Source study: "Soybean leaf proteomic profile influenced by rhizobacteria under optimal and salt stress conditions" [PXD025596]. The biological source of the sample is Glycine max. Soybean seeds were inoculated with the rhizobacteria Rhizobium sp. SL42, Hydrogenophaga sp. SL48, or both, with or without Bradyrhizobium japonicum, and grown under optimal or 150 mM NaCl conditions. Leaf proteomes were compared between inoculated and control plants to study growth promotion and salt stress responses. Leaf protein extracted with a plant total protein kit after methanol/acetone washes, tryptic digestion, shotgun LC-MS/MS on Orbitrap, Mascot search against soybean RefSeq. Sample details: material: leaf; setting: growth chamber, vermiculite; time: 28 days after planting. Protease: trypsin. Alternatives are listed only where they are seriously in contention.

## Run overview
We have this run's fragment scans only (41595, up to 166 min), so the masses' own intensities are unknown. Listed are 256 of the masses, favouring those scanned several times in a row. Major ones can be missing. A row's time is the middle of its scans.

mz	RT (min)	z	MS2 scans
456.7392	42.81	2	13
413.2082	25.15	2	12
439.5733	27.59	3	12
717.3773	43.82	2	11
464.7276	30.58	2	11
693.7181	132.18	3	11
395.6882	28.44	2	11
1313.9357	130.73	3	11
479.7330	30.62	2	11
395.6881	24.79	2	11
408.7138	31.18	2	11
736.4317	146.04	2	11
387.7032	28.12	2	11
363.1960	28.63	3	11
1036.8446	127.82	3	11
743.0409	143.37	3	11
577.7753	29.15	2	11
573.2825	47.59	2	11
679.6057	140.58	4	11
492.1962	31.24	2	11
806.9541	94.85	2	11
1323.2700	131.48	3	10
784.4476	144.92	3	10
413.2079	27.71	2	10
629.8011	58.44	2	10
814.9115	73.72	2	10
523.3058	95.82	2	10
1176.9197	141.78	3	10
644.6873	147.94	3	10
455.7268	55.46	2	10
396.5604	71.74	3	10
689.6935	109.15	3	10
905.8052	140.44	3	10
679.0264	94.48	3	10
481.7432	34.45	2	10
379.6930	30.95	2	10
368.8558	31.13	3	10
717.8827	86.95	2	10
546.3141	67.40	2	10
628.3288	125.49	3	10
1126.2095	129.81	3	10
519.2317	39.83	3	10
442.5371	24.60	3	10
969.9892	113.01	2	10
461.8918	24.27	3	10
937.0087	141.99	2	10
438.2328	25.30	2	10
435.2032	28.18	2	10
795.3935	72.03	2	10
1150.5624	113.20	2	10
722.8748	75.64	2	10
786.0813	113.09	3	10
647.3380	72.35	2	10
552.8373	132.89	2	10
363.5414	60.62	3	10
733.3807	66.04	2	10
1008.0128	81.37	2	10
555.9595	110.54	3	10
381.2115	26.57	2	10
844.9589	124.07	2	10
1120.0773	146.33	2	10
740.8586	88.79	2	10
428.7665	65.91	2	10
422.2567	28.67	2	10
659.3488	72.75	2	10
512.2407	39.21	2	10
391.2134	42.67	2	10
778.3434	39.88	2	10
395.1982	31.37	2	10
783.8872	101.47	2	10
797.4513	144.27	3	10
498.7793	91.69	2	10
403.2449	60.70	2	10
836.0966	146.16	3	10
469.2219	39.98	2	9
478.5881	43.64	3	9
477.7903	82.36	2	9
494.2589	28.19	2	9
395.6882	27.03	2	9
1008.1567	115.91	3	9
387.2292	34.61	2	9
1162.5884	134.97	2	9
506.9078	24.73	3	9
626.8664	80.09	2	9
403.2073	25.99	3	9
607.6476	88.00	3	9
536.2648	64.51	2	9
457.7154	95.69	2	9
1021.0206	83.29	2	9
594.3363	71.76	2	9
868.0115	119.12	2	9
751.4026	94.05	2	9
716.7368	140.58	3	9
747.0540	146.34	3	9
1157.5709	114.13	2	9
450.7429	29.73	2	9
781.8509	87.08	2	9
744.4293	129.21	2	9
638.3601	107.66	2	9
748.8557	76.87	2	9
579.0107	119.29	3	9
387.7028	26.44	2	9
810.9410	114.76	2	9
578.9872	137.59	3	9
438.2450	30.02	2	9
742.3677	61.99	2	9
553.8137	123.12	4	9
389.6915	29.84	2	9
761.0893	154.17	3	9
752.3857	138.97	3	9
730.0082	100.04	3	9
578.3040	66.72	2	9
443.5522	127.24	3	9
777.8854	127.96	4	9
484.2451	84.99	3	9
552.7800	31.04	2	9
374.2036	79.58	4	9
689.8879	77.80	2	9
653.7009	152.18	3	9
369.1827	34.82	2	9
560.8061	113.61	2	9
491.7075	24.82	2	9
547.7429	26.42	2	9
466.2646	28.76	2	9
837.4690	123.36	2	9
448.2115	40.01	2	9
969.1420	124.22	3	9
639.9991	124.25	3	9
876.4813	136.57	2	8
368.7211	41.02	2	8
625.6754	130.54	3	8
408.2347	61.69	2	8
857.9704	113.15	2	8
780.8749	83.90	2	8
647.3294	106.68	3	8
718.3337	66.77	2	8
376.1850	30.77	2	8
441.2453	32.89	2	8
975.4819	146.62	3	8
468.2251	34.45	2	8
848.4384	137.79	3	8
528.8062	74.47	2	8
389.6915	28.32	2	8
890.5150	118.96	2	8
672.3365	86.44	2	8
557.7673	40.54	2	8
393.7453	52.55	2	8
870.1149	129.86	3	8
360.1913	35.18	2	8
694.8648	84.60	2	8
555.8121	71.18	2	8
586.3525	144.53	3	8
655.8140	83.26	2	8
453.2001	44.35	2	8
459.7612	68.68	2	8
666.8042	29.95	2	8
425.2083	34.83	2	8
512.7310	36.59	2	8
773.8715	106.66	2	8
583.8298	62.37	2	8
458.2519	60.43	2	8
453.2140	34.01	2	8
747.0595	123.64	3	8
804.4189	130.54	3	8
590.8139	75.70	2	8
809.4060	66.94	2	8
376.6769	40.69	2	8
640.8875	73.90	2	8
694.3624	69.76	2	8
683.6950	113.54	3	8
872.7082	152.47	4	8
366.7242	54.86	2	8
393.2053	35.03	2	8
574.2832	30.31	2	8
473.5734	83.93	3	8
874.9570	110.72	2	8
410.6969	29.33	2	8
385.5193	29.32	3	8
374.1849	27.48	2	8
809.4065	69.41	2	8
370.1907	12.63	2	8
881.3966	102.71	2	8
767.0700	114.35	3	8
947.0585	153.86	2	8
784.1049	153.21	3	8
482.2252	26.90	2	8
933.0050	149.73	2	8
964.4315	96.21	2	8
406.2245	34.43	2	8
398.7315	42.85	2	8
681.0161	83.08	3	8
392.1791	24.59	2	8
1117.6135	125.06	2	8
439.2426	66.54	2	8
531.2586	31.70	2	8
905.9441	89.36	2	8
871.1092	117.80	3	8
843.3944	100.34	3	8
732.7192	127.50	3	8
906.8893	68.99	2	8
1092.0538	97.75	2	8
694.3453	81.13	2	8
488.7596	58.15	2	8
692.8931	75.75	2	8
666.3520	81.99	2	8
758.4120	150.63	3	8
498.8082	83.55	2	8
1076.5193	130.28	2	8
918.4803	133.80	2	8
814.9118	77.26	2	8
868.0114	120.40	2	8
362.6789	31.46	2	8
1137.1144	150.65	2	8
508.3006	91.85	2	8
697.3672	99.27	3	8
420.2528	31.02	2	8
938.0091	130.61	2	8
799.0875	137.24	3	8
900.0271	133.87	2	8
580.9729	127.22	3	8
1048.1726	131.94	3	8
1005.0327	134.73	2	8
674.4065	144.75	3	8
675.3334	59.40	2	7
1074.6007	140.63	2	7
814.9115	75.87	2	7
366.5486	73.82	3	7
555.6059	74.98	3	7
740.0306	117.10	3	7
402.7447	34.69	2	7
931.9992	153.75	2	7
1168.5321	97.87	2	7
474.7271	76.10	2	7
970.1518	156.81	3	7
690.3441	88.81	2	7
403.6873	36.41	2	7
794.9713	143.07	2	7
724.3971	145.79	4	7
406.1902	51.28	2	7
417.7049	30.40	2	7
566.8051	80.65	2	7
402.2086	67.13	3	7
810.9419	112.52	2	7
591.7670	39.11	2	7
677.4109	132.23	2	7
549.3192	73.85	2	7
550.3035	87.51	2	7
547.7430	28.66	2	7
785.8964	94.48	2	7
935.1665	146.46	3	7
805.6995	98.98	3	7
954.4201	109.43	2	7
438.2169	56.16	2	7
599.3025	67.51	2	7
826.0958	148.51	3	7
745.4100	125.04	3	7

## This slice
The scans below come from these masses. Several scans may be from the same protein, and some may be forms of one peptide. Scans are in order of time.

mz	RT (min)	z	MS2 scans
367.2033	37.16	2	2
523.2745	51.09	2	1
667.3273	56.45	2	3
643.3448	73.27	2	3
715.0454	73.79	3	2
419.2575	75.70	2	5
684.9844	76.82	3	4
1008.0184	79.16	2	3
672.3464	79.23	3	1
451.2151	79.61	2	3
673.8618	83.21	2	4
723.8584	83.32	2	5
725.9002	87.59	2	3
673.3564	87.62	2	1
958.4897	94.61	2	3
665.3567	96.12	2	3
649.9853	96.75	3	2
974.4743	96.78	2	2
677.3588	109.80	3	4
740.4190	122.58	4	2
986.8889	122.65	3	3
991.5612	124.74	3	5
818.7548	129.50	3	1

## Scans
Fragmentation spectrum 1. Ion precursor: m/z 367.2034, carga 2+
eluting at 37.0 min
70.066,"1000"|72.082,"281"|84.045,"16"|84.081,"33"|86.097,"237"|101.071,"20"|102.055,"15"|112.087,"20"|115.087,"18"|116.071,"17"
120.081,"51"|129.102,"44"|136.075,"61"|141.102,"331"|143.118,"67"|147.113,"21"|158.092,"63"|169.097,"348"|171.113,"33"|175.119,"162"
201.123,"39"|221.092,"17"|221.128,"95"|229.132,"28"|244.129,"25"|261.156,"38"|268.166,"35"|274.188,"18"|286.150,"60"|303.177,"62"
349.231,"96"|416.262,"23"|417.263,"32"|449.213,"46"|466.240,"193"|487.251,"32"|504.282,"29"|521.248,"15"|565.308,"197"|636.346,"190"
Peak assignments:
175.119	y1 +R
303.177	y3 +GA
466.240	y4 +Y
565.308	y5 +V
636.346	y6 +A
169.097	b2 +PA
268.166	b3 +V
158.092	y1-17
229.132	y2-17
286.150	y3-17
449.213	y4-17
141.102	a2
143.118	internal AV-28
171.113	internal AV
221.092	internal YG
70.066	imm(P)
72.082	imm(V)
112.087	imm(R-17)
136.075	imm(Y)
Matches:
1) PAVYGAR | almost certain
Source protein: V-type proton ATPase catalytic subunit A (GLYMA_08G224400, I1KVU0)

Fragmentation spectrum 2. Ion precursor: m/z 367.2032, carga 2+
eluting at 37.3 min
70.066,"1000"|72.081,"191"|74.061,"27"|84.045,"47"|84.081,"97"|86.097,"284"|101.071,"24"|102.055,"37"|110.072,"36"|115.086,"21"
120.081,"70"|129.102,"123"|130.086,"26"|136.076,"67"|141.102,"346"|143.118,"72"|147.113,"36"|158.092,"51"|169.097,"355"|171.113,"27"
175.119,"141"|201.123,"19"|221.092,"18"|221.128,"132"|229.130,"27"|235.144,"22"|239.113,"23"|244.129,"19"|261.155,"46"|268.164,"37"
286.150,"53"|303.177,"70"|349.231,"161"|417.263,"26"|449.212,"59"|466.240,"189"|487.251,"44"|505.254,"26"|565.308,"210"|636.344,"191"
The same precursor as scan 1 and at about the same time. Recurring here: that scan's b2, b3, y1, y3, y4, y5 and y6.
Peak assignments:
175.119	y1 +R
303.177	y3 +GA
466.240	y4 +Y
565.308	y5 +V
636.344	y6 +A
169.097	b2 +PA
268.164	b3 +V
158.092	y1-17
229.130	y2-17
286.150	y3-17
449.212	y4-17
141.102	a2
143.118	internal AV-28
171.113	internal AV
221.092	internal YG
70.066	imm(P)
72.081	imm(V)
136.076	imm(Y)
Matches:
1) PAVYGAR | almost certain
Source protein: V-type proton ATPase catalytic subunit A (GLYMA_08G224400, I1KVU0)

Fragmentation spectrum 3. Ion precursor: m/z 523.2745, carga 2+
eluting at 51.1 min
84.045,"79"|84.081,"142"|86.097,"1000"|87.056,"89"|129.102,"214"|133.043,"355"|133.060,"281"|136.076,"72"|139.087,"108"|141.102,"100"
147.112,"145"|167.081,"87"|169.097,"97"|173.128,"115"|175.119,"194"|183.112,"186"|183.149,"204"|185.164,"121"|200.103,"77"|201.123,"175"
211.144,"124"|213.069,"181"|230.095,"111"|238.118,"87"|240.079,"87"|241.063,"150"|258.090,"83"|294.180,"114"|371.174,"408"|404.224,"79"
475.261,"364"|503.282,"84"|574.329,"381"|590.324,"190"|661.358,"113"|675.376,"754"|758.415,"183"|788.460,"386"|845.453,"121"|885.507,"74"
Peak assignments:
175.119	y1 +R
404.224	y3 +QT
475.261	y4 +A
574.329	y5 +V
675.376	y6 +T
788.460	y7 +L
885.507	y8 +P
258.090	b2 +C(+57.02)P
371.174	b3 +L
240.079	b2-18
133.043	a1
230.095	a2
173.128	internal TV-28
183.112	internal TV-18
183.149	internal PL-28
200.103	internal AQ
201.123	internal TV
211.144	internal PL
84.045	imm(Q-17)
86.097	imm(L/I)
Matches:
1) C(+57.02)PLTVAQTR | almost certain
Source protein: Uncharacterized protein (LOC100527176, C6T3I9)

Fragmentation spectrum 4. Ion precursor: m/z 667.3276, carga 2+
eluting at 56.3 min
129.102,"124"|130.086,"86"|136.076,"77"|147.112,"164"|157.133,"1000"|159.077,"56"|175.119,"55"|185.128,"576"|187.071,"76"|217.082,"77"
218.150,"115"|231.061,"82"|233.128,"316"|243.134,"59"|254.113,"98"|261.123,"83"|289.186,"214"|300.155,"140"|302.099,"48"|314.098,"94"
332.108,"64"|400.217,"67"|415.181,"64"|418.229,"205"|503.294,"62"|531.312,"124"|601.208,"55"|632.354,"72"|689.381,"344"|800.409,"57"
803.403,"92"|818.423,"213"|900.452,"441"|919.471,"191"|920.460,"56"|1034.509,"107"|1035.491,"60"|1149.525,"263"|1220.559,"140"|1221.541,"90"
Peak assignments:
147.112	y1 +K
218.150	y2 +A
289.186	y3 +A
418.229	y4 +E
531.312	y5 +I
632.354	y6 +T
689.381	y7 +G
818.423	y8 +E
919.471	y9 +T
1149.525	y11 +DD
1220.559	y12 +A
185.128	b2 +LA
300.155	b3 +D
415.181	b4 +D
129.102	y1-18
130.086	y1-17
400.217	y4-18
800.409	y8-18
157.133	a2
159.077	internal GT
187.071	internal AD
217.082	internal DT
231.061	internal DD
243.134	internal IE
302.099	internal ADD
314.098	internal DDT-18
332.108	internal DDT
Matches:
1) LADDTEGTIEAAK | almost certain
Source protein: Uncharacterized protein (LOC100807267, I1KZJ0)

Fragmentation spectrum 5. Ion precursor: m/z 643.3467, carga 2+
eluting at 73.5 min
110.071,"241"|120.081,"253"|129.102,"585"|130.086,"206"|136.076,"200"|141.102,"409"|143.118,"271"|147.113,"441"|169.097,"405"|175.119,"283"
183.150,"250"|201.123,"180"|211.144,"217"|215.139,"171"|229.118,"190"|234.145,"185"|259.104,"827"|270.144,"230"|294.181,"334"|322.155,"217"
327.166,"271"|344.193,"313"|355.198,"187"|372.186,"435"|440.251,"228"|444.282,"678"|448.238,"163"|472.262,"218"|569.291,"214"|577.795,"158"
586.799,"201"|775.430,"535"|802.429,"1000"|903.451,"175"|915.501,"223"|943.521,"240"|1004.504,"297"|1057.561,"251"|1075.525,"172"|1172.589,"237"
Peak assignments:
147.113	y1 +K
444.282	y4 +PSI
903.451	y8
1004.504	y9 +T
1075.525	y10 +A
1172.589	y11 +P
586.799	y11^2+
211.144	b2 +IP
129.102	y1-18
130.086	y1-17
577.795	y11-18^2+
183.150	a2
270.144	internal PAT
Matches:
1) IPATEAC(+57.02)VPSIK | almost certain
Source protein: Uncharacterized protein (LOC100807267, I1KZJ0)

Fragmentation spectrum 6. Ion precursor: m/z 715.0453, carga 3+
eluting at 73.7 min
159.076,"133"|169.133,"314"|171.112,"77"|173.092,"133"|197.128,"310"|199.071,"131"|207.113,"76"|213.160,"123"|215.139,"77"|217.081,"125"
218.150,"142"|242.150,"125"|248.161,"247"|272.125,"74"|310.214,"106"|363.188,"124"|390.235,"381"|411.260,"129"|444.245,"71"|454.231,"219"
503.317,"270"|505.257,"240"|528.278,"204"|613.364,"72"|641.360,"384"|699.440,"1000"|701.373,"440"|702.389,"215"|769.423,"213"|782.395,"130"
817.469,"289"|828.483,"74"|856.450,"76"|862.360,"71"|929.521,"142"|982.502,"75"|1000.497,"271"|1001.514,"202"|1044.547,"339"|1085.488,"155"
Peak assignments:
218.150	y2 +AK
390.235	y4 +TA
503.317	y5 +I
699.440	y7 +PV
828.483	y8 +E
929.521	y9 +T
1044.547	y10 +D
528.278	b5
641.360	b6 +L
769.423	b7 +Q
856.450	b8 +S
1000.497	b10 +SG
982.502	b10-18
613.364	a6
169.133	internal PV-28
173.092	internal TA
197.128	internal PV
199.071	internal DT-18
213.160	internal VI
215.139	internal IT
217.081	internal DT
242.150	internal LQ
272.125	internal GVD
310.214	internal PVI
411.260	internal PVIT
Matches:
1) KAQEALQSSGVDTEPVITAAK | almost certain
Source protein: a variant or close relative of Extracellular Ca2+ sensing receptor (cas, B0FPA3)

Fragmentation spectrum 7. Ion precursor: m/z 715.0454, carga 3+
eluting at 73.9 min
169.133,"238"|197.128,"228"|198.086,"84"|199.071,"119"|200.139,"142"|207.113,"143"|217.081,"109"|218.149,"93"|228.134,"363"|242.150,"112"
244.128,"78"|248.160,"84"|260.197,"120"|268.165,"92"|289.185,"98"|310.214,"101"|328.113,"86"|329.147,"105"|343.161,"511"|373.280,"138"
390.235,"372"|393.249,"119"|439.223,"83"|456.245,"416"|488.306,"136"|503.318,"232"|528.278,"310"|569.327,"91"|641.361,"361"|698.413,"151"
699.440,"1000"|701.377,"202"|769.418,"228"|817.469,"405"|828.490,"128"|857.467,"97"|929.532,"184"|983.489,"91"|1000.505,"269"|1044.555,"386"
The same precursor as scan 6 and at about the same time. Shared peaks include that scan's b10, y2, y4, y5, y7, y8, y9 and y10.
Peak assignments:
218.149	y2 +AK
289.185	y3 +A
390.235	y4 +T
503.318	y5 +I
699.440	y7 +PV
828.490	y8 +E
929.532	y9 +T
1044.555	y10 +D
200.139	b2 +KA
528.278	b5 +QEA
641.361	b6 +L
769.418	b7 +Q
1000.505	b10 +SSG
169.133	internal PV-28
197.128	internal PV
199.071	internal DT-18
217.081	internal DT
242.150	internal LQ
244.128	internal SGV
310.214	internal PVI
329.147	internal AQE
Matches:
1) KAQEALQSSGVDTEPVITAAK | almost certain
Source protein: a variant or close relative of Extracellular Ca2+ sensing receptor (cas, B0FPA3)

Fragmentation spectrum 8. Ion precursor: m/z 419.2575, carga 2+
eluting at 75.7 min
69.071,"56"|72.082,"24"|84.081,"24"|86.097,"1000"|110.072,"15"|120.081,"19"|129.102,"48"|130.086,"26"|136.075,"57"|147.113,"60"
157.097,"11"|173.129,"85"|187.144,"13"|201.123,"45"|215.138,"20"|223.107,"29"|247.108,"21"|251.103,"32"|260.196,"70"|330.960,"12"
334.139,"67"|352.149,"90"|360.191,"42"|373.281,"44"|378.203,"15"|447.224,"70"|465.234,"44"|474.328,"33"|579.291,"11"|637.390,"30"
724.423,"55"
Peak assignments:
147.113	y1 +K
260.196	y2 +I
373.281	y3 +L
474.328	y4 +T
637.390	y5 +Y
724.423	y6 +S
201.123	b2 +IS
465.234	b4 +YT
129.102	y1-18
130.086	y1-17
447.224	b4-18
173.129	a2
187.144	internal TL-28
215.138	internal TL
223.107	internal SY-28
251.103	internal SY
334.139	internal SYT-18
352.149	internal SYT
360.191	internal YTL-18
378.203	internal YTL
84.081	imm(K-17)
86.097	imm(L/I)
136.075	imm(Y)
Matches:
1) ISYTLIK | almost certain
Source protein: V-type proton ATPase catalytic subunit A (GLYMA_08G224400, I1KVU0)

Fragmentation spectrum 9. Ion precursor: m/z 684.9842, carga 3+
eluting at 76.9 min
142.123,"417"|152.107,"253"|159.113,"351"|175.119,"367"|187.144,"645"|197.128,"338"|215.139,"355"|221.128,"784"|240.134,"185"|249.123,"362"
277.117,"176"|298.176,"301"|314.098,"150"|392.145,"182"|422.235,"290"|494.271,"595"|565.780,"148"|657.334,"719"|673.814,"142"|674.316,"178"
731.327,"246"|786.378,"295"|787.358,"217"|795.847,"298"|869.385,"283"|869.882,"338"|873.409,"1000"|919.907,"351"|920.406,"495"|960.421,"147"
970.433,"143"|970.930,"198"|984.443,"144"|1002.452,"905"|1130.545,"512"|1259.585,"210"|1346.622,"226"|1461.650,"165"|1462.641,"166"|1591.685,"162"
Peak assignments:
175.119	y1 +R
494.271	y4 +GYV
657.334	y5 +Y
786.378	y6 +E
873.409	y7 +S
1002.452	y8 +E
1130.545	y9 +K
565.780	y9^2+
1259.585	y10 +E
1346.622	y11 +S
673.814	y11^2+
1461.650	y12 +D
731.327	y12^2+
795.847	y13^2+ +E
869.385	y14^2+ +F
919.907	y15^2+ +T
970.433	y16^2+ +T
215.139	b2 +LT
984.443	y8-18
197.128	b2-18
298.176	b3-18
187.144	a2
221.128	internal TF-28
249.123	internal TF
277.117	internal FE
392.145	internal FED
674.316	y11^2+ iso1
869.882	y14^2+ iso1
920.406	y15^2+ iso1
970.930	y16^2+ iso1
1462.641	y12 iso1
Matches:
1) LTTFEDSEKESEYGYVR | almost certain
Source protein: V-type proton ATPase catalytic subunit A (GLYMA_08G224400, I1KVU0)

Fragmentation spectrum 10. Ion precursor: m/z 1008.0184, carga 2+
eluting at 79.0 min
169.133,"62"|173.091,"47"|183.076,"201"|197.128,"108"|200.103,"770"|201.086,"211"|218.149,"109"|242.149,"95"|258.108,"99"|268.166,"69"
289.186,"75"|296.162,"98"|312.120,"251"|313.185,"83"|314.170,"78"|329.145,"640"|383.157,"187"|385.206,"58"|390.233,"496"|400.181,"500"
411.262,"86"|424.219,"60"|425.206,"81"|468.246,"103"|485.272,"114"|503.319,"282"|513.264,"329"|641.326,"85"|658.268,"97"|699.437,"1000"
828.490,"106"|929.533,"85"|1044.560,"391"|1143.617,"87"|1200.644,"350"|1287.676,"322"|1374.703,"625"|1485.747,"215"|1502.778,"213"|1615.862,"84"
Compared with scan 6, this peptide measures about 128.09 Da lighter. Recurring here: scan 6's y2, y4, y5, y7, y8, y9 and y10. Shifted by that mass: scan 6's b5 to 400.181 (b4 here), b6 to 513.264 (b5 here), b7 to 641.326 (b6 here).
Peak assignments:
218.149	y2 +AK
289.186	y3 +A
390.233	y4 +T
503.319	y5 +I
699.437	y7 +PV
828.490	y8 +E
929.533	y9 +T
1044.560	y10 +D
1143.617	y11 +V
1200.644	y12 +G
1287.676	y13 +S
1374.703	y14 +S
1502.778	y15 +Q
1615.862	y16 +L
200.103	b2 +AQ
329.145	b3 +E
400.181	b4 +A
513.264	b5 +L
641.326	b6 +Q
1485.747	y15-17
183.076	b2-17
312.120	b3-17
383.157	b4-17
485.272	a5
169.133	internal PV-28
173.091	internal TA
197.128	internal PV
201.086	internal EA
242.149	internal LQ
258.108	internal QE
296.162	internal EAL-18
313.185	internal ALQ
314.170	internal EAL
411.262	internal PVIT
Matches:
1) AQEALQSSGVDTEPVITAAK | almost certain
Source protein: a variant or close relative of Extracellular Ca2+ sensing receptor (cas, B0FPA3)

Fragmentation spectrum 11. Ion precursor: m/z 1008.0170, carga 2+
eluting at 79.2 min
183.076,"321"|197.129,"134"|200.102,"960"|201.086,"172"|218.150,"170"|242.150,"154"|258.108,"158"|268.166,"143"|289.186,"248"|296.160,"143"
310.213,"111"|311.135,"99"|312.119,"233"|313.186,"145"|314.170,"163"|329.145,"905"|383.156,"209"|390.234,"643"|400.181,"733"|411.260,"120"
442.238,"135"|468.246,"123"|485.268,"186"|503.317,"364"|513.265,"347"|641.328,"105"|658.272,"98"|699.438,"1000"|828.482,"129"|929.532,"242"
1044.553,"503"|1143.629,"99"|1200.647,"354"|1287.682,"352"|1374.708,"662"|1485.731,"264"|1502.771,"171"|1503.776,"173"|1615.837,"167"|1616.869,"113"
The same precursor as scan 10 and at about the same time. The peaks in common include that scan's y9, y10, y11, y12, y13, y14, y15 and y16.
Peak assignments:
218.150	y2 +AK
289.186	y3 +A
390.234	y4 +T
503.317	y5 +I
699.438	y7 +PV
828.482	y8 +E
929.532	y9 +T
1044.553	y10 +D
1143.629	y11 +V
1200.647	y12 +G
1287.682	y13 +S
1374.708	y14 +S
1502.771	y15 +Q
1615.837	y16 +L
200.102	b2 +AQ
329.145	b3 +E
400.181	b4 +A
513.265	b5 +L
641.328	b6 +Q
1485.731	y15-17
183.076	b2-17
311.135	b3-18
312.119	b3-17
383.156	b4-17
485.268	a5
197.129	internal PV
201.086	internal EA
242.150	internal LQ
258.108	internal QE
296.160	internal EAL-18
310.213	internal PVI
313.186	internal ALQ
314.170	internal EAL
411.260	internal PVIT
1503.776	y15 iso1
Matches:
1) AQEALQSSGVDTEPVITAAK | almost certain
Source protein: a variant or close relative of Extracellular Ca2+ sensing receptor (cas, B0FPA3)

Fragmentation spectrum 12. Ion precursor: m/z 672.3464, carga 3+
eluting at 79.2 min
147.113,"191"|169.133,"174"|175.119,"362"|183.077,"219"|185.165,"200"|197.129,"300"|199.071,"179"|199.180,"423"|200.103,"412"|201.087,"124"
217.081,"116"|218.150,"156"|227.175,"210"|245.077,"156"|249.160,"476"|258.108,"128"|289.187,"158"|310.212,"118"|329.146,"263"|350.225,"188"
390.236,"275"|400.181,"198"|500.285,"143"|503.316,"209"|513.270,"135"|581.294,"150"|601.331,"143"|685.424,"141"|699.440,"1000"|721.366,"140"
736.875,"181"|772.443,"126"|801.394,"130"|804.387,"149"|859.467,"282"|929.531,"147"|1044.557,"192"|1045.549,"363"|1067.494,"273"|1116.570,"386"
The same neutral mass as scan 11, at another charge and at about the same time. Shared peaks include that scan's b5, y2, y3, y4, y5, y7, y9 and y10.
Peak assignments:
147.113	y1 +K
218.150	y2 +A
289.187	y3 +A
390.236	y4 +T
503.316	y5 +I
699.440	y7 +PV
350.225	y7^2+
929.531	y9 +TE
1044.557	y10 +D
200.103	b2 +AQ
329.146	b3 +E
400.181	b4 +A
513.270	b5 +L
183.077	b2-17
169.133	internal PV-28
197.129	internal PV
199.071	internal DT-18
201.087	internal EA
217.081	internal DT
258.108	internal QE
310.212	internal PVI
Matches:
1) AQEALQSSGVDTEPVITAAK | almost certain
Source protein: a variant or close relative of Extracellular Ca2+ sensing receptor (cas, B0FPA3)

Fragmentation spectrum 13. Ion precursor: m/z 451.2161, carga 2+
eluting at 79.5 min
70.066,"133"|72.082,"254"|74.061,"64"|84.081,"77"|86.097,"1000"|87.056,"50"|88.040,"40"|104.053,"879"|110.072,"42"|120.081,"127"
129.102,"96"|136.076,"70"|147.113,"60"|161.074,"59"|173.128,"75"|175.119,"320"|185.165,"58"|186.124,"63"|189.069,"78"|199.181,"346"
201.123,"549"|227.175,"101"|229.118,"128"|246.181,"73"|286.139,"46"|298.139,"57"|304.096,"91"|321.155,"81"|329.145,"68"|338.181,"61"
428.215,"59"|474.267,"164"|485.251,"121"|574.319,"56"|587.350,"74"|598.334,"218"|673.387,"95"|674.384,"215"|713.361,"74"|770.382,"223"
Peak assignments:
175.119	y1 +R
338.181	y2 +Y
485.251	y3 +F
598.334	y4 +L
713.361	y5 +D
770.382	y6 +G
189.069	b2 +MG
304.096	b3 +D
321.155	y2-17
161.074	a2
201.123	internal DL-28
229.118	internal DL
286.139	internal GDL
86.097	imm(L/I)
88.040	imm(D)
104.053	imm(M)
120.081	imm(F)
136.076	imm(Y)
Matches:
1) MGDLFYR | almost certain
Source protein: V-type proton ATPase catalytic subunit A (GLYMA_08G224400, I1KVU0)

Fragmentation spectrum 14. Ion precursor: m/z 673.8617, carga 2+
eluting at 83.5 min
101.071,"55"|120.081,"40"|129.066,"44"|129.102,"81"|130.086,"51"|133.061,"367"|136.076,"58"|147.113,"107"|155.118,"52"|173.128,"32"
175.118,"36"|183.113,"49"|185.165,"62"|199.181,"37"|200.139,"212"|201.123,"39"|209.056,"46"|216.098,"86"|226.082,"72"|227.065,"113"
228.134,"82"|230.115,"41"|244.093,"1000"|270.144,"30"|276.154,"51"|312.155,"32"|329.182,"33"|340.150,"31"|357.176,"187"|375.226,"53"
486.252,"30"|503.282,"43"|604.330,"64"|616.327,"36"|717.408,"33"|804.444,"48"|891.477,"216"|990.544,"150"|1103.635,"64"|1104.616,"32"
Peak assignments:
147.113	y1 +K
276.154	y2 +E
375.226	y3 +V
503.282	y4 +Q
604.330	y5 +T
717.408	y6 +L
804.444	y7 +S
891.477	y8 +S
990.544	y9 +V
1103.635	y10 +I
244.093	b2 +DQ
357.176	b3 +I
129.102	y1-18
130.086	y1-17
486.252	y4-17
226.082	b2-18
227.065	b2-17
340.150	b3-17
216.098	a2
329.182	a3
173.128	internal SL-28
183.113	internal SL-18
200.139	internal QV-28
201.123	internal SL
228.134	internal QV
230.115	internal TQ
101.071	imm(Q)
Matches:
1) DQIVSSLTQVEK | almost certain
Source protein: Extracellular Ca2+ sensing receptor (cas, B0FPA3)

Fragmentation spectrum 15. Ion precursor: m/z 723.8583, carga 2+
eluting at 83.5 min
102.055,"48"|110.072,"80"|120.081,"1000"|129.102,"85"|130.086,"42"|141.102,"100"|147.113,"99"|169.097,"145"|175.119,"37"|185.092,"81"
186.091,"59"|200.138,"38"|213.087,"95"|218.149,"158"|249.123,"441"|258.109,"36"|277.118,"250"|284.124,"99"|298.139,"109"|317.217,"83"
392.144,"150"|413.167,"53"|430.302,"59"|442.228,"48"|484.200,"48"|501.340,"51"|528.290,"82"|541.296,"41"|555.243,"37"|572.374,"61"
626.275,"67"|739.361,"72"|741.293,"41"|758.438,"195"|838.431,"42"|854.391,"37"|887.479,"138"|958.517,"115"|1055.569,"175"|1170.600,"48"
Peak assignments:
147.113	y1 +K
218.149	y2 +A
317.217	y3 +V
430.302	y4 +L
501.340	y5 +A
572.374	y6 +A
758.438	y8 +GE
887.479	y9 +E
958.517	y10 +A
1055.569	y11 +P
528.290	y11^2+
1170.600	y12 +D
277.118	b2 +FE
392.144	b3 +D
129.102	y1-18
130.086	y1-17
200.138	y2-18
249.123	a2
141.102	internal PA-28
169.097	internal PA
185.092	internal DP-28
213.087	internal DP
258.109	internal AEG
284.124	internal DPA
298.139	internal PAE
413.167	internal EDPA
484.200	internal PAEGE
555.243	internal PAEGEA
102.055	imm(E)
120.081	imm(F)
Matches:
1) FEDPAEGEAALVAK | almost certain
Source protein: V-type proton ATPase catalytic subunit A (GLYMA_08G224400, I1KVU0)

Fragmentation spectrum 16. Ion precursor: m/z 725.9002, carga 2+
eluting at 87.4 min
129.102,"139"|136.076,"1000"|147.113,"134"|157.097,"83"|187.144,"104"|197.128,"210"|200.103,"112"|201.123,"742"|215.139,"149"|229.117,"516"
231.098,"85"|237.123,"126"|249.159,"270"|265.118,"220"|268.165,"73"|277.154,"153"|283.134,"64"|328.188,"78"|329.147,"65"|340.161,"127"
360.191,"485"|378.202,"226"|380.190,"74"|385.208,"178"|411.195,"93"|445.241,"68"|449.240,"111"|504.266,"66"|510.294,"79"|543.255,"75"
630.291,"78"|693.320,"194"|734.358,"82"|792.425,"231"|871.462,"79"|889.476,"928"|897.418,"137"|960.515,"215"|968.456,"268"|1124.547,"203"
Peak assignments:
147.113	y1 +K
510.294	y4 +YSI
792.425	y7 +PGQ
889.476	y8 +P
445.241	y8^2+
960.515	y9 +A
215.139	b2 +IT
378.202	b3 +Y
129.102	y1-18
871.462	y8-18
197.128	b2-18
360.191	b3-18
187.144	a2
201.123	internal SI
237.123	internal TY-28
249.159	internal YI-28
265.118	internal TY
277.154	internal YI
380.190	internal PPGQ
449.240	internal TYIA
543.255	internal PPGQY
630.291	internal PPGQYS
136.076	imm(Y)
Matches:
1) ITYIAPPGQYSIK | almost certain
Source protein: V-type proton ATPase catalytic subunit A (GLYMA_08G224400, I1KVU0)
Apparently also in the isolation window: DLVGVAYTEEEVK, 2+, precursor 726.37. Ions: b2 229.117, b3 328.188, b4 385.208, y4 504.266, y6 734.358, y7 897.418, y8 968.456, y10 1124.547

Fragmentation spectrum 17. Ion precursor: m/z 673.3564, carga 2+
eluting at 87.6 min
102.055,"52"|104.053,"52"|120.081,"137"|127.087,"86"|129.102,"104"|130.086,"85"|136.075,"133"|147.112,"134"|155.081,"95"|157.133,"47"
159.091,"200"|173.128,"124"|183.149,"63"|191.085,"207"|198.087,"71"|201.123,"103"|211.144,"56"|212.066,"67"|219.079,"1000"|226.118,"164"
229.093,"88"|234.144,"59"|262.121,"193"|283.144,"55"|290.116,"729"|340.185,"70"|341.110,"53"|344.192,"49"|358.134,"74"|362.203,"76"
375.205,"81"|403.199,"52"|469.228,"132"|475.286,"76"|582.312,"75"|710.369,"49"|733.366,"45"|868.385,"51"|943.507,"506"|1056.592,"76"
Peak assignments:
147.112	y1 +K
234.144	y2 +S
362.203	y3 +Q
475.286	y4 +L
733.366	y6 +EE
943.507	y8 +PL
1056.592	y9 +I
219.079	b2 +M(+15.99)A
290.116	b3 +A
403.199	b4 +I
129.102	y1-18
130.086	y1-17
344.192	y3-18
155.081	b2-64
226.118	b3-64
191.085	a2
262.121	a3
375.205	a4
183.149	internal IP-28
211.144	internal IP
340.185	internal PLE
469.228	internal PLEE
582.312	internal PLEEL
710.369	internal PLEELQ
102.055	imm(E)
104.053	imm(M)
Matches:
1) M(+15.99)AAIPLEELQSK | almost certain
Source protein: a variant or close relative of Extracellular Ca2+ sensing receptor (cas, B0FPA3)

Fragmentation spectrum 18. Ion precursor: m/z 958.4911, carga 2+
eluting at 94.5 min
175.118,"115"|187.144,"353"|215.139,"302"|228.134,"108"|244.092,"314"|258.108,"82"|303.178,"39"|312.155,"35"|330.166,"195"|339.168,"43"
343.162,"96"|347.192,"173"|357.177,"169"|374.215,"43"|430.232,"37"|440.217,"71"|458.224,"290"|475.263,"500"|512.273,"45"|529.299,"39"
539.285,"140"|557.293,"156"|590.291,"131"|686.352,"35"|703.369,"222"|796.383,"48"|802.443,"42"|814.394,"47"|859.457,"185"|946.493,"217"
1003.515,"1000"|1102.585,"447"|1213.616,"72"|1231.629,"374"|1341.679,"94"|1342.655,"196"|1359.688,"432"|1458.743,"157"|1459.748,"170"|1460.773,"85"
Peak assignments:
175.118	y1 +R
303.178	y2 +Q
374.215	y3 +A
475.263	y4 +T
590.291	y5 +D
703.369	y6 +L
802.443	y7 +V
859.457	y8 +G
946.493	y9 +S
1003.515	y10 +G
1102.585	y11 +V
1231.629	y12 +E
1359.688	y13 +Q
1458.743	y14 +V
215.139	b2 +TL
330.166	b3 +D
458.224	b4 +Q
557.293	b5 +V
814.394	b7 +QE
1213.616	b12
686.352	y6-17
1341.679	y13-18
1342.655	y13-17
312.155	b3-18
440.217	b4-18
539.285	b5-18
796.383	b7-18
187.144	a2
430.232	a4
529.299	a5
228.134	internal QV
244.092	internal DQ
258.108	internal QE
343.162	internal DQV
357.177	internal LDQ
1459.748	y14 iso1
Matches:
1) TLDQVQEVGSGVLDTAQR | almost certain
Source protein: Extracellular Ca2+ sensing receptor (cas, B0FPA3)

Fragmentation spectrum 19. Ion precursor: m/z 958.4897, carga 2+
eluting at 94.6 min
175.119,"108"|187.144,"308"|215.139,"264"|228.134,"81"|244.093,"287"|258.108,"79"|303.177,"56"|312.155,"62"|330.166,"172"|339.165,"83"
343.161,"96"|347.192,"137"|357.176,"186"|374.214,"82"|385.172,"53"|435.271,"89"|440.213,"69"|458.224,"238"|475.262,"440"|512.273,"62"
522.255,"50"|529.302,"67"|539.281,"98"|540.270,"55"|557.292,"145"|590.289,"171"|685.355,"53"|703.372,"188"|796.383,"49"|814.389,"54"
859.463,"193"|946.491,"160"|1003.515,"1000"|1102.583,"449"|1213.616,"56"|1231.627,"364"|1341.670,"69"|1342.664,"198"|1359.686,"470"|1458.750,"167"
The same precursor as scan 18 and at about the same time. Shared peaks include that scan's y6, y8, y9, y10, y11, y12, y13 and y14.
Peak assignments:
175.119	y1 +R
303.177	y2 +Q
374.214	y3 +A
475.262	y4 +T
590.289	y5 +D
703.372	y6 +L
859.463	y8 +GV
946.491	y9 +S
1003.515	y10 +G
1102.583	y11 +V
1231.627	y12 +E
1359.686	y13 +Q
1458.750	y14 +V
215.139	b2 +TL
330.166	b3 +D
458.224	b4 +Q
557.292	b5 +V
685.355	b6 +Q
814.389	b7 +E
1341.670	y13-18
1342.664	y13-17
312.155	b3-18
440.213	b4-18
539.281	b5-18
540.270	b5-17
796.383	b7-18
187.144	a2
529.302	a5
228.134	internal QV
244.093	internal DQ
258.108	internal QE
343.161	internal DQV
357.176	internal LDQ
Matches:
1) TLDQVQEVGSGVLDTAQR | almost certain
Source protein: Extracellular Ca2+ sensing receptor (cas, B0FPA3)

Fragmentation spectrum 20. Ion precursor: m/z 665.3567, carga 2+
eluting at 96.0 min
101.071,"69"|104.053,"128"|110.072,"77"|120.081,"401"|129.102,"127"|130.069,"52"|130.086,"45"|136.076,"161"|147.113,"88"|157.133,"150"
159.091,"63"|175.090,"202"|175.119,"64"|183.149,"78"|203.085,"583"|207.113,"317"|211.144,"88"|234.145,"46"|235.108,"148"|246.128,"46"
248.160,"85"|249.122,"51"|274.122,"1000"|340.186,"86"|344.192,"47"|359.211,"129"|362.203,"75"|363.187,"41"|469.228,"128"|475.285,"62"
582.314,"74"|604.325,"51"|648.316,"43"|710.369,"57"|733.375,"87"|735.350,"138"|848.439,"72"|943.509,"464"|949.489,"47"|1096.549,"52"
Against scan 17, the neutral mass is about 16.00 Da lighter. Shared peaks include that scan's y1, y2, y3, y4, y6 and y8. Shifted by that mass: scan 17's b2 to 203.085, b3 to 274.122.
Peak assignments:
147.113	y1 +K
234.145	y2 +S
362.203	y3 +Q
475.285	y4 +L
604.325	y5 +E
733.375	y6 +E
943.509	y8 +PL
203.085	b2 +MA
274.122	b3 +A
129.102	y1-18
130.086	y1-17
344.192	y3-18
175.090	a2
246.128	a3
183.149	internal IP-28
211.144	internal IP
340.186	internal PLE
469.228	internal PLEE
582.314	internal PLEEL
710.369	internal PLEELQ
101.071	imm(Q)
104.053	imm(M)
Matches:
1) MAAIPLEELQSK | almost certain
Source protein: a variant or close relative of Extracellular Ca2+ sensing receptor (cas, B0FPA3)
Apparently also in the isolation window: SFFTISGEVDTK, 2+, precursor 665.83. Ions: b2 235.108, y2 248.160, y3 363.187, y6 648.316, y7 735.350, y8 848.439, y9 949.489, y10 1096.549

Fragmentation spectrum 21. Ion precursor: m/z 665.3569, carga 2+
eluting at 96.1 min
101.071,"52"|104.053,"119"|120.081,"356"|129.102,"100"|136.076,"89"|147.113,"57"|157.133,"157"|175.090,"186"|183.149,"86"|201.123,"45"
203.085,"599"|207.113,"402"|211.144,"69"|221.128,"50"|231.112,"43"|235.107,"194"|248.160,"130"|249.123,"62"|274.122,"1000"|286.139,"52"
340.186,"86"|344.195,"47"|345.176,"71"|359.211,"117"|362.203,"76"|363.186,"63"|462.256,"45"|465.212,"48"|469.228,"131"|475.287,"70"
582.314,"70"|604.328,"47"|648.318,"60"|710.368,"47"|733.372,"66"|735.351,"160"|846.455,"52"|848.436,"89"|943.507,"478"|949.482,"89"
Same precursor as scan 20 and at about the same time. Recurring here: scan 20's b2, b3, y1, y3, y4, y5, y6 and y8.
Peak assignments:
147.113	y1 +K
362.203	y3 +QS
475.287	y4 +L
604.328	y5 +E
733.372	y6 +E
846.455	y7 +L
943.507	y8 +P
203.085	b2 +MA
274.122	b3 +A
129.102	y1-18
344.195	y3-18
345.176	y3-17
175.090	a2
183.149	internal IP-28
211.144	internal IP
340.186	internal PLE
469.228	internal PLEE
582.314	internal PLEEL
710.368	internal PLEELQ
101.071	imm(Q)
104.053	imm(M)
Matches:
1) MAAIPLEELQSK | almost certain
Source protein: a variant or close relative of Extracellular Ca2+ sensing receptor (cas, B0FPA3)
Apparently also in the isolation window: SFFTISGEVDTK, 2+, precursor 665.83. Ions: b2 235.107, y2 248.160, y3 363.186, y4 462.256, y6 648.318, y7 735.351, y8 848.436, y9 949.482

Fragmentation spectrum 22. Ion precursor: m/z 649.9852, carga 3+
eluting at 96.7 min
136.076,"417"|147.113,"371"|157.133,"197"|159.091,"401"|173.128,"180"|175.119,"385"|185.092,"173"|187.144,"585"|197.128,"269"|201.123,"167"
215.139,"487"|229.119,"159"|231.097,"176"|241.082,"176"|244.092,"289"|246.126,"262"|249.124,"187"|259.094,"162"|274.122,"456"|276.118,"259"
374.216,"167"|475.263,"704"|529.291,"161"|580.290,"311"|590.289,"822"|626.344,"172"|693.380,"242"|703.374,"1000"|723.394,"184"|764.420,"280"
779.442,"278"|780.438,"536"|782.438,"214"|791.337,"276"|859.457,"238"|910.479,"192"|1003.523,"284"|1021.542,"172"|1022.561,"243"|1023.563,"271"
Peak assignments:
175.119	y1 +R
374.216	y3 +AQ
475.263	y4 +T
590.289	y5 +D
703.374	y6 +L
859.457	y8 +GV
1003.523	y10 +GS
215.139	b2 +TL
197.128	b2-18
187.144	a2
Matches:
1) TLDQVQEMGSGVLDTAQR | highly likely
Source protein: a variant or close relative of Extracellular Ca2+ sensing receptor (cas, B0FPA3)
Apparently also in the isolation window: IPSWAKPDSDEPPPWAR, 3+, precursor 650.32. Ions: y4 529.291, y5 626.344, y6 723.394, b7 780.438

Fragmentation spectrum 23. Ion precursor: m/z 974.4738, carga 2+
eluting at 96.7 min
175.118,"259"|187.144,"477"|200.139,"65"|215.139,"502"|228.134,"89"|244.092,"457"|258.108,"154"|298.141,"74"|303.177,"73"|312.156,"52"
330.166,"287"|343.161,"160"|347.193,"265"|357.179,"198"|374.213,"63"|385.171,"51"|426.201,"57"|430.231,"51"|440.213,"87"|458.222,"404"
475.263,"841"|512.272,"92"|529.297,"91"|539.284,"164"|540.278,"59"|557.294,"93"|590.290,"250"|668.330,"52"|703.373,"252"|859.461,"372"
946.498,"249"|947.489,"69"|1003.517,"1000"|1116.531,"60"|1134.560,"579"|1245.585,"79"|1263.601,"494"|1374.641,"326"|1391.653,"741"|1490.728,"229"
The same neutral mass as scan 22, at another charge and at about the same time. Recurring here: that scan's b2, y1, y3, y4, y5, y6, y8 and y10.
Peak assignments:
175.118	y1 +R
303.177	y2 +Q
374.213	y3 +A
475.263	y4 +T
590.290	y5 +D
703.373	y6 +L
859.461	y8 +GV
946.498	y9 +S
1003.517	y10 +G
1134.560	y11 +M
1263.601	y12 +E
1391.653	y13 +Q
1490.728	y14 +V
215.139	b2 +TL
330.166	b3 +D
458.222	b4 +Q
557.294	b5 +V
1245.585	b12
1116.531	y11-18
1374.641	y13-17
312.156	b3-18
440.213	b4-18
539.284	b5-18
668.330	b6-17
187.144	a2
430.231	a4
529.297	a5
200.139	internal QV-28
228.134	internal QV
244.092	internal DQ
258.108	internal QE
343.161	internal DQV
357.179	internal LDQ
Matches:
1) TLDQVQEMGSGVLDTAQR | almost certain
Source protein: a variant or close relative of Extracellular Ca2+ sensing receptor (cas, B0FPA3)

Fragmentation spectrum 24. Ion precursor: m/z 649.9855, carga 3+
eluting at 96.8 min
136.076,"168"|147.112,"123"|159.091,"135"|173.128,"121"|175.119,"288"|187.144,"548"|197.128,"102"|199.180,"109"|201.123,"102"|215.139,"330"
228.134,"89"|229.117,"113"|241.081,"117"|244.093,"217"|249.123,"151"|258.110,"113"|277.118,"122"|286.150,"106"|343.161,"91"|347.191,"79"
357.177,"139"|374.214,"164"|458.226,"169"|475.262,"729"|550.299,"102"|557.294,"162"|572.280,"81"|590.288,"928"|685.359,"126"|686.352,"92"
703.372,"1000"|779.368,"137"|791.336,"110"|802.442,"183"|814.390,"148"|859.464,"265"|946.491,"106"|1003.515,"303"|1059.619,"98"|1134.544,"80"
Same precursor as scan 22 and at about the same time. The peaks in common include that scan's b2, y1, y3, y4, y5, y6, y8 and y10.
Peak assignments:
175.119	y1 +R
374.214	y3 +AQ
475.262	y4 +T
590.288	y5 +D
703.372	y6 +L
802.442	y7 +V
859.464	y8 +G
946.491	y9 +S
1003.515	y10 +G
1134.544	y11 +M
215.139	b2 +TL
458.226	b4 +DQ
557.294	b5 +V
685.359	b6 +Q
814.390	b7 +E
286.150	y2-17
572.280	y5-18
686.352	y6-17
197.128	b2-18
187.144	a2
201.123	internal LD-28
228.134	internal QV
229.117	internal LD
244.093	internal DQ
258.110	internal QE
343.161	internal DQV
357.177	internal LDQ
Matches:
1) TLDQVQEMGSGVLDTAQR | almost certain
Source protein: a variant or close relative of Extracellular Ca2+ sensing receptor (cas, B0FPA3)

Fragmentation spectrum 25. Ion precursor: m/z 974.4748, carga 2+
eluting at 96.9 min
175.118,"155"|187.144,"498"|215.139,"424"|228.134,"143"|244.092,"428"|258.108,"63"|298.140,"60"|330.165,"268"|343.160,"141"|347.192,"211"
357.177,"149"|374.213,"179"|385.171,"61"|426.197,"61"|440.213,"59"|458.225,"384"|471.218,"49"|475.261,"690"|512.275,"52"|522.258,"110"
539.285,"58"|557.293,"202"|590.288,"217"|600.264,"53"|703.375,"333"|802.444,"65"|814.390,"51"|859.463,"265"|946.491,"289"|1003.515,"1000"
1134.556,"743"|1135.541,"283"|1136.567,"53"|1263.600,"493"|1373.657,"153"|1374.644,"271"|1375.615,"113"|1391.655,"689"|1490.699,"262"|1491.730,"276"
The same neutral mass as scan 24, at another charge and at about the same time. Shared peaks include scan 24's y4, y5, y6, y7, y8, y9, y10 and y11.
Peak assignments:
175.118	y1 +R
374.213	y3 +AQ
475.261	y4 +T
590.288	y5 +D
703.375	y6 +L
802.444	y7 +V
859.463	y8 +G
946.491	y9 +S
1003.515	y10 +G
1134.556	y11 +M
1263.600	y12 +E
1391.655	y13 +Q
215.139	b2 +TL
330.165	b3 +D
458.225	b4 +Q
557.293	b5 +V
814.390	b7 +QE
1373.657	y13-18
440.213	b4-18
539.285	b5-18
187.144	a2
228.134	internal QV
244.092	internal DQ
258.108	internal QE
343.160	internal DQV
357.177	internal LDQ
471.218	internal DQVQ
Matches:
1) TLDQVQEMGSGVLDTAQR | almost certain
Source protein: a variant or close relative of Extracellular Ca2+ sensing receptor (cas, B0FPA3)

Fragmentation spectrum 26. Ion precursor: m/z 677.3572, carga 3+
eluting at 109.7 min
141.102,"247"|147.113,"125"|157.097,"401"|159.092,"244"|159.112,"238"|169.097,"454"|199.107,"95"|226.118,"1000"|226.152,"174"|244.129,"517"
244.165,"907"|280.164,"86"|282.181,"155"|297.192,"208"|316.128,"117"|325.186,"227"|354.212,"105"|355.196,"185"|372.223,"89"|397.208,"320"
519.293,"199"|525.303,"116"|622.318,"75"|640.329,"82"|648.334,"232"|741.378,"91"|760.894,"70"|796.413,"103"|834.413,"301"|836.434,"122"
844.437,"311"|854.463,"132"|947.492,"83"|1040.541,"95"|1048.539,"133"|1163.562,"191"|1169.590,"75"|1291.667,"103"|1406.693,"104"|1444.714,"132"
Peak assignments:
147.113	y1 +K
244.165	y2 +P
372.223	y3 +Q
519.293	y4 +F
648.334	y5 +E
834.413	y6 +W
947.492	y7 +L
1048.539	y8 +T
1163.562	y9 +D
1291.667	y10 +K
1406.693	y11 +D
844.437	y14^2+ +PAL
157.097	b2 +GV
244.129	b3 +S
226.152	y2-18
354.212	y3-18
355.196	y3-17
226.118	b3-18
325.186	b4-18
141.102	internal PA-28
169.097	internal PA
282.181	internal PAL
316.128	internal WE
397.208	internal PALD
525.303	internal PALDK
640.329	internal PALDKD
159.092	imm(W)
Matches:
1) GVSVPALDKDTLWEFQPK | almost certain
Source protein: V-type proton ATPase catalytic subunit A (GLYMA_08G224400, I1KVU0)

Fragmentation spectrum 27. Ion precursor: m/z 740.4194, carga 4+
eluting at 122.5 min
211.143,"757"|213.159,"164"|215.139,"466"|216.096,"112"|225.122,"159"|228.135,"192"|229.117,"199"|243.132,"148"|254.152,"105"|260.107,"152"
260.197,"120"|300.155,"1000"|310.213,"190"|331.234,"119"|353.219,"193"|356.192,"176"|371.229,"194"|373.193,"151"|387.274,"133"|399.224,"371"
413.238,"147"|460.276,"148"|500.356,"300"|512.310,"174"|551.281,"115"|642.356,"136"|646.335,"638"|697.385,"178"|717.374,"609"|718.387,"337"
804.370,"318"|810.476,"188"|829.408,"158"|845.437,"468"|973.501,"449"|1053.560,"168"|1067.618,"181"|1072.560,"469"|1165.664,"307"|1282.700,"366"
Peak assignments:
260.197	y2 +LK
331.234	y3 +A
460.276	y4 +E
646.335	y6 +GE
717.374	y7 +A
845.437	y8 +Q
973.501	y9 +Q
1072.560	y10 +V
1282.700	y12 +PI
300.155	b3 +VAE
399.224	b4 +V
512.310	b5 +I
371.229	a4
211.143	internal LP
213.159	internal VI
215.139	internal IE-28
225.122	internal IE-18
228.135	internal VQ
229.117	internal EV
243.132	internal IE
310.213	internal PIV
356.192	internal VQQ
413.238	internal AEVI
Matches:
1) VAEVIGNALKPGIETALPIVQQAGEEALK | highly likely
Source protein: a variant or close relative of Extracellular Ca2+ sensing receptor (cas, B0FPA3)

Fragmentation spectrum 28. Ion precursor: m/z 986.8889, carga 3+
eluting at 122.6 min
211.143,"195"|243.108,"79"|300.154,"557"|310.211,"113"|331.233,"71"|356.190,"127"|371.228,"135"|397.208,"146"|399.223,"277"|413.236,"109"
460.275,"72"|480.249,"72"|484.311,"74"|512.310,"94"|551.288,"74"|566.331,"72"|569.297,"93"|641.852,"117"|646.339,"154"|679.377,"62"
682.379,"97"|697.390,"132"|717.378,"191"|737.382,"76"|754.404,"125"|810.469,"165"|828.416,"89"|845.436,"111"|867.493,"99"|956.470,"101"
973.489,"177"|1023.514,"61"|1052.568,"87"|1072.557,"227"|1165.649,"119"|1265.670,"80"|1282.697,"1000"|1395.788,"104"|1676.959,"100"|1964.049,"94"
The same neutral mass as scan 27, in a different charge state and at about the same time. Recurring here: that scan's y3, y4, y6, y7, y8, y9, y10 and y12.
Peak assignments:
331.233	y3 +ALK
460.275	y4 +E
646.339	y6 +GE
717.378	y7 +A
845.436	y8 +Q
973.489	y9 +Q
1072.557	y10 +V
1282.697	y12 +PI
641.852	y12^2+
1395.788	y13 +L
1964.049	y19
300.154	b3 +VAE
399.223	b4 +V
512.310	b5 +I
754.404	b8 +GNA
867.493	b9 +L
1676.959	b17
828.416	y8-17
956.470	y9-17
1265.670	y12-17
737.382	b8-17
566.331	b12-18^2+
371.228	a4
484.311	a5
211.143	internal LP
243.108	internal GNA
310.211	internal PIV
356.190	internal VQQ
397.208	internal PGIE
413.236	internal AEVI
Matches:
1) VAEVIGNALKPGIETALPIVQQAGEEALK | almost certain
Source protein: a variant or close relative of Extracellular Ca2+ sensing receptor (cas, B0FPA3)

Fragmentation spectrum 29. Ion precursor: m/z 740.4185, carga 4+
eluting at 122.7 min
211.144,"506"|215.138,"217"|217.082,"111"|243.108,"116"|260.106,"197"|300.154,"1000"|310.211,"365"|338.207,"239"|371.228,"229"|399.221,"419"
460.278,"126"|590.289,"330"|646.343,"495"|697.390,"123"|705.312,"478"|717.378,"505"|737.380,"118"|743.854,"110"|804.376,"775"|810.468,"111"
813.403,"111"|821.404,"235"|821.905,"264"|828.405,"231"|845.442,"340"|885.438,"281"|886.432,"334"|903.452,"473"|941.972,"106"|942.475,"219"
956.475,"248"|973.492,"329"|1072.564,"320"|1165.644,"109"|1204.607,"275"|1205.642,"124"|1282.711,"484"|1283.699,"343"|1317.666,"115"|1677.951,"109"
Same neutral mass as scan 28, in a different charge state and at about the same time. Shared peaks include that scan's b4, y4, y6, y7, y8, y9, y10 and y12.
Peak assignments:
460.278	y4
646.343	y6 +GE
717.378	y7 +A
845.442	y8 +Q
973.492	y9 +Q
1072.564	y10 +V
1282.711	y12 +PI
300.154	b3 +VAE
399.221	b4 +V
828.405	y8-17
956.475	y9-17
737.380	b8-17
371.228	a4
243.108	internal GNA
310.211	internal PIV
Matches:
1) VAEVIGNALKPGIETALPIVQQAGEEALK | highly likely
Source protein: a variant or close relative of Extracellular Ca2+ sensing receptor (cas, B0FPA3)

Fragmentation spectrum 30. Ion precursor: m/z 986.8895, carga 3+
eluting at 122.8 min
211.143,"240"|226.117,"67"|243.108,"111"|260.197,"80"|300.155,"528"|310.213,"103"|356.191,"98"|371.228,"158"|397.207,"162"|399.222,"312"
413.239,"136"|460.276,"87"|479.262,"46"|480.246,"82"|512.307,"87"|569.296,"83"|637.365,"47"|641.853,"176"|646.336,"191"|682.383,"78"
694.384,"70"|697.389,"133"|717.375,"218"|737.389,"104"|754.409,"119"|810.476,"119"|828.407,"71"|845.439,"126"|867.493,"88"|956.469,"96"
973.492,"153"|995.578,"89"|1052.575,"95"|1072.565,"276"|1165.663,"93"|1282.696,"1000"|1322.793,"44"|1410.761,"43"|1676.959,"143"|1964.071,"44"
The same neutral mass as scan 29, in a different charge state and at about the same time. The peaks in common include scan 29's b4, y4, y6, y7, y8, y9, y10 and y12.
Peak assignments:
260.197	y2 +LK
460.276	y4 +EA
646.336	y6 +GE
717.375	y7 +A
845.439	y8 +Q
973.492	y9 +Q
1072.565	y10 +V
1282.696	y12 +PI
641.853	y12^2+
1964.071	y19
300.155	b3 +VAE
399.222	b4 +V
512.307	b5 +I
754.409	b8 +GNA
867.493	b9 +L
995.578	b10 +K
1676.959	b17
828.407	y8-17
956.469	y9-17
737.389	b8-17
371.228	a4
211.143	internal LP
243.108	internal GNA
310.213	internal PIV
356.191	internal VQQ
397.207	internal PGIE
413.239	internal AEVI
569.296	internal PGIETA
637.365	internal PIVQQA
Matches:
1) VAEVIGNALKPGIETALPIVQQAGEEALK | almost certain
Source protein: a variant or close relative of Extracellular Ca2+ sensing receptor (cas, B0FPA3)

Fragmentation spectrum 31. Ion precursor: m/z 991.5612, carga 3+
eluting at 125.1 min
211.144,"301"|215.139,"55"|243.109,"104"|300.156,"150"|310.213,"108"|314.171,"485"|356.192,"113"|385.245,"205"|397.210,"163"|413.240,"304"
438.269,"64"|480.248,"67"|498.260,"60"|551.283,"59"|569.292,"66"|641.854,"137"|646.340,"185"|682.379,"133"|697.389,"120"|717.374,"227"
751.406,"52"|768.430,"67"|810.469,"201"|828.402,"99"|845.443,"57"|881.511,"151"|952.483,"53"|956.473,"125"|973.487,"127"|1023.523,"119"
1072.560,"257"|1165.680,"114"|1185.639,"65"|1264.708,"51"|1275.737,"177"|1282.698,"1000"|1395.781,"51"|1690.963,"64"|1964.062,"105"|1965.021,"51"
Peak assignments:
646.340	y6
717.374	y7 +A
845.443	y8 +Q
973.487	y9 +Q
1072.560	y10 +V
1185.639	y11 +I
1282.698	y12 +P
641.854	y12^2+
1395.781	y13 +L
1964.062	y19
314.171	b3 +IAE
413.240	b4 +V
697.389	b7 +IGN
768.430	b8 +A
881.511	b9 +L
1690.963	b17
828.402	y8-17
956.473	y9-17
1264.708	y12-18
751.406	b8-17
385.245	a4
211.144	internal LP
243.109	internal GNA
300.156	internal AEV
310.213	internal PIV
356.192	internal VQQ
397.210	internal PGIE
438.269	internal PIVQ
569.292	internal PGIETA
Matches:
1) IAEVIGNALKPGIETALPIVQQAGEEALK | almost certain
Source protein: Extracellular Ca2+ sensing receptor (cas, B0FPA3)

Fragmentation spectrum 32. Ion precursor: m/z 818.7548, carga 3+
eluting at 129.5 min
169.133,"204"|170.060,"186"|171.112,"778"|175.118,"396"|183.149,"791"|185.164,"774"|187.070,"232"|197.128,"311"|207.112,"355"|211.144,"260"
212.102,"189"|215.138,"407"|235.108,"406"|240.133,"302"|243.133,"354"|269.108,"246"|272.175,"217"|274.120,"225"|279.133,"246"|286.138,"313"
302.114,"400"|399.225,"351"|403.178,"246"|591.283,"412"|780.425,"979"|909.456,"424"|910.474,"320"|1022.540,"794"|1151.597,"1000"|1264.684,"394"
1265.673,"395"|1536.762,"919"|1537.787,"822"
Peak assignments:
780.425	y7
909.456	y8 +E
1022.540	y9 +L
1151.597	y10 +E
1264.684	y11 +L
1536.762	y14 +GSQ
171.112	b2 +LG
399.225	b4 +ID
286.138	internal GID
Matches:
1) LGIDWSFVGSQLELEGVDSFKK | highly likely
Source protein: Uncharacterized protein (LOC100807267, I1KZJ0)

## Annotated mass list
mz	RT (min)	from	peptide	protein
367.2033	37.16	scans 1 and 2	PAVYGAR	V-type proton ATPase catalytic subunit A (I1KVU0)
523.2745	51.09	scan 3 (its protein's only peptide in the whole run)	C(+57.02)PLTVAQTR	Uncharacterized protein (C6T3I9) (rests on one peptide)
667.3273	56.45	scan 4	LADDTEGTIEAAK	Uncharacterized protein (I1KZJ0)
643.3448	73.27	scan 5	IPATEAC(+57.02)VPSIK	Uncharacterized protein (I1KZJ0)
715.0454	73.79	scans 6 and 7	KAQEALQSSGVDTEPVITAAK	a variant or close relative of cas
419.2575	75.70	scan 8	ISYTLIK	V-type proton ATPase catalytic subunit A (I1KVU0)
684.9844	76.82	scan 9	LTTFEDSEKESEYGYVR	V-type proton ATPase catalytic subunit A (I1KVU0)
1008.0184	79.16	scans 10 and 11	AQEALQSSGVDTEPVITAAK	a variant or close relative of cas
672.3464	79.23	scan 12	AQEALQSSGVDTEPVITAAK	a variant or close relative of cas
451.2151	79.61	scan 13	MGDLFYR	V-type proton ATPase catalytic subunit A (I1KVU0)
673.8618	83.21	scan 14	DQIVSSLTQVEK	cas
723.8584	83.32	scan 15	FEDPAEGEAALVAK	V-type proton ATPase catalytic subunit A (I1KVU0)
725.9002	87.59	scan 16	ITYIAPPGQYSIK	V-type proton ATPase catalytic subunit A (I1KVU0)
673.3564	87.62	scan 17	M(+15.99)AAIPLEELQSK	a variant or close relative of cas
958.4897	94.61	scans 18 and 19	TLDQVQEVGSGVLDTAQR	cas
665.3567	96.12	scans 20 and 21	MAAIPLEELQSK	a variant or close relative of cas
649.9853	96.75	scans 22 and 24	TLDQVQEMGSGVLDTAQR	a variant or close relative of cas
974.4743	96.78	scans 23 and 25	TLDQVQEMGSGVLDTAQR	a variant or close relative of cas
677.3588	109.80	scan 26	GVSVPALDKDTLWEFQPK	V-type proton ATPase catalytic subunit A (I1KVU0)
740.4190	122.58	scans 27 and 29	VAEVIGNALKPGIETALPIVQQAGEEALK	a variant or close relative of cas
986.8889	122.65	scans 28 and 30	VAEVIGNALKPGIETALPIVQQAGEEALK	a variant or close relative of cas
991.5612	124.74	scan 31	IAEVIGNALKPGIETALPIVQQAGEEALK	cas
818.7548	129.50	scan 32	LGIDWSFVGSQLELEGVDSFKK	Uncharacterized protein (I1KZJ0)

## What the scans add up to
- Scans 1, 2, 8, 9, 13, 15, 16 and 26: 7 peptides of V-type proton ATPase catalytic subunit A (GLYMA_08G224400, I1KVU0). These scans cover residues 2-25, 124-141, 178-190, 569-575, 578-584 and 590-603 of its 623 residues.
- Scans 4, 5 and 32: 3 peptides of Uncharacterized protein (LOC100807267, I1KZJ0). These scans cover residues 184-196, 211-222 and 397-418 of its 439 residues.
- Scans 6, 7, 10, 11, 12, 14, 17, 18, 19, 20, 21, 22, 23, 24, 25, 27, 28, 29, 30 and 31: 8 peptides of Extracellular Ca2+ sensing receptor (cas, B0FPA3) or of its close relatives.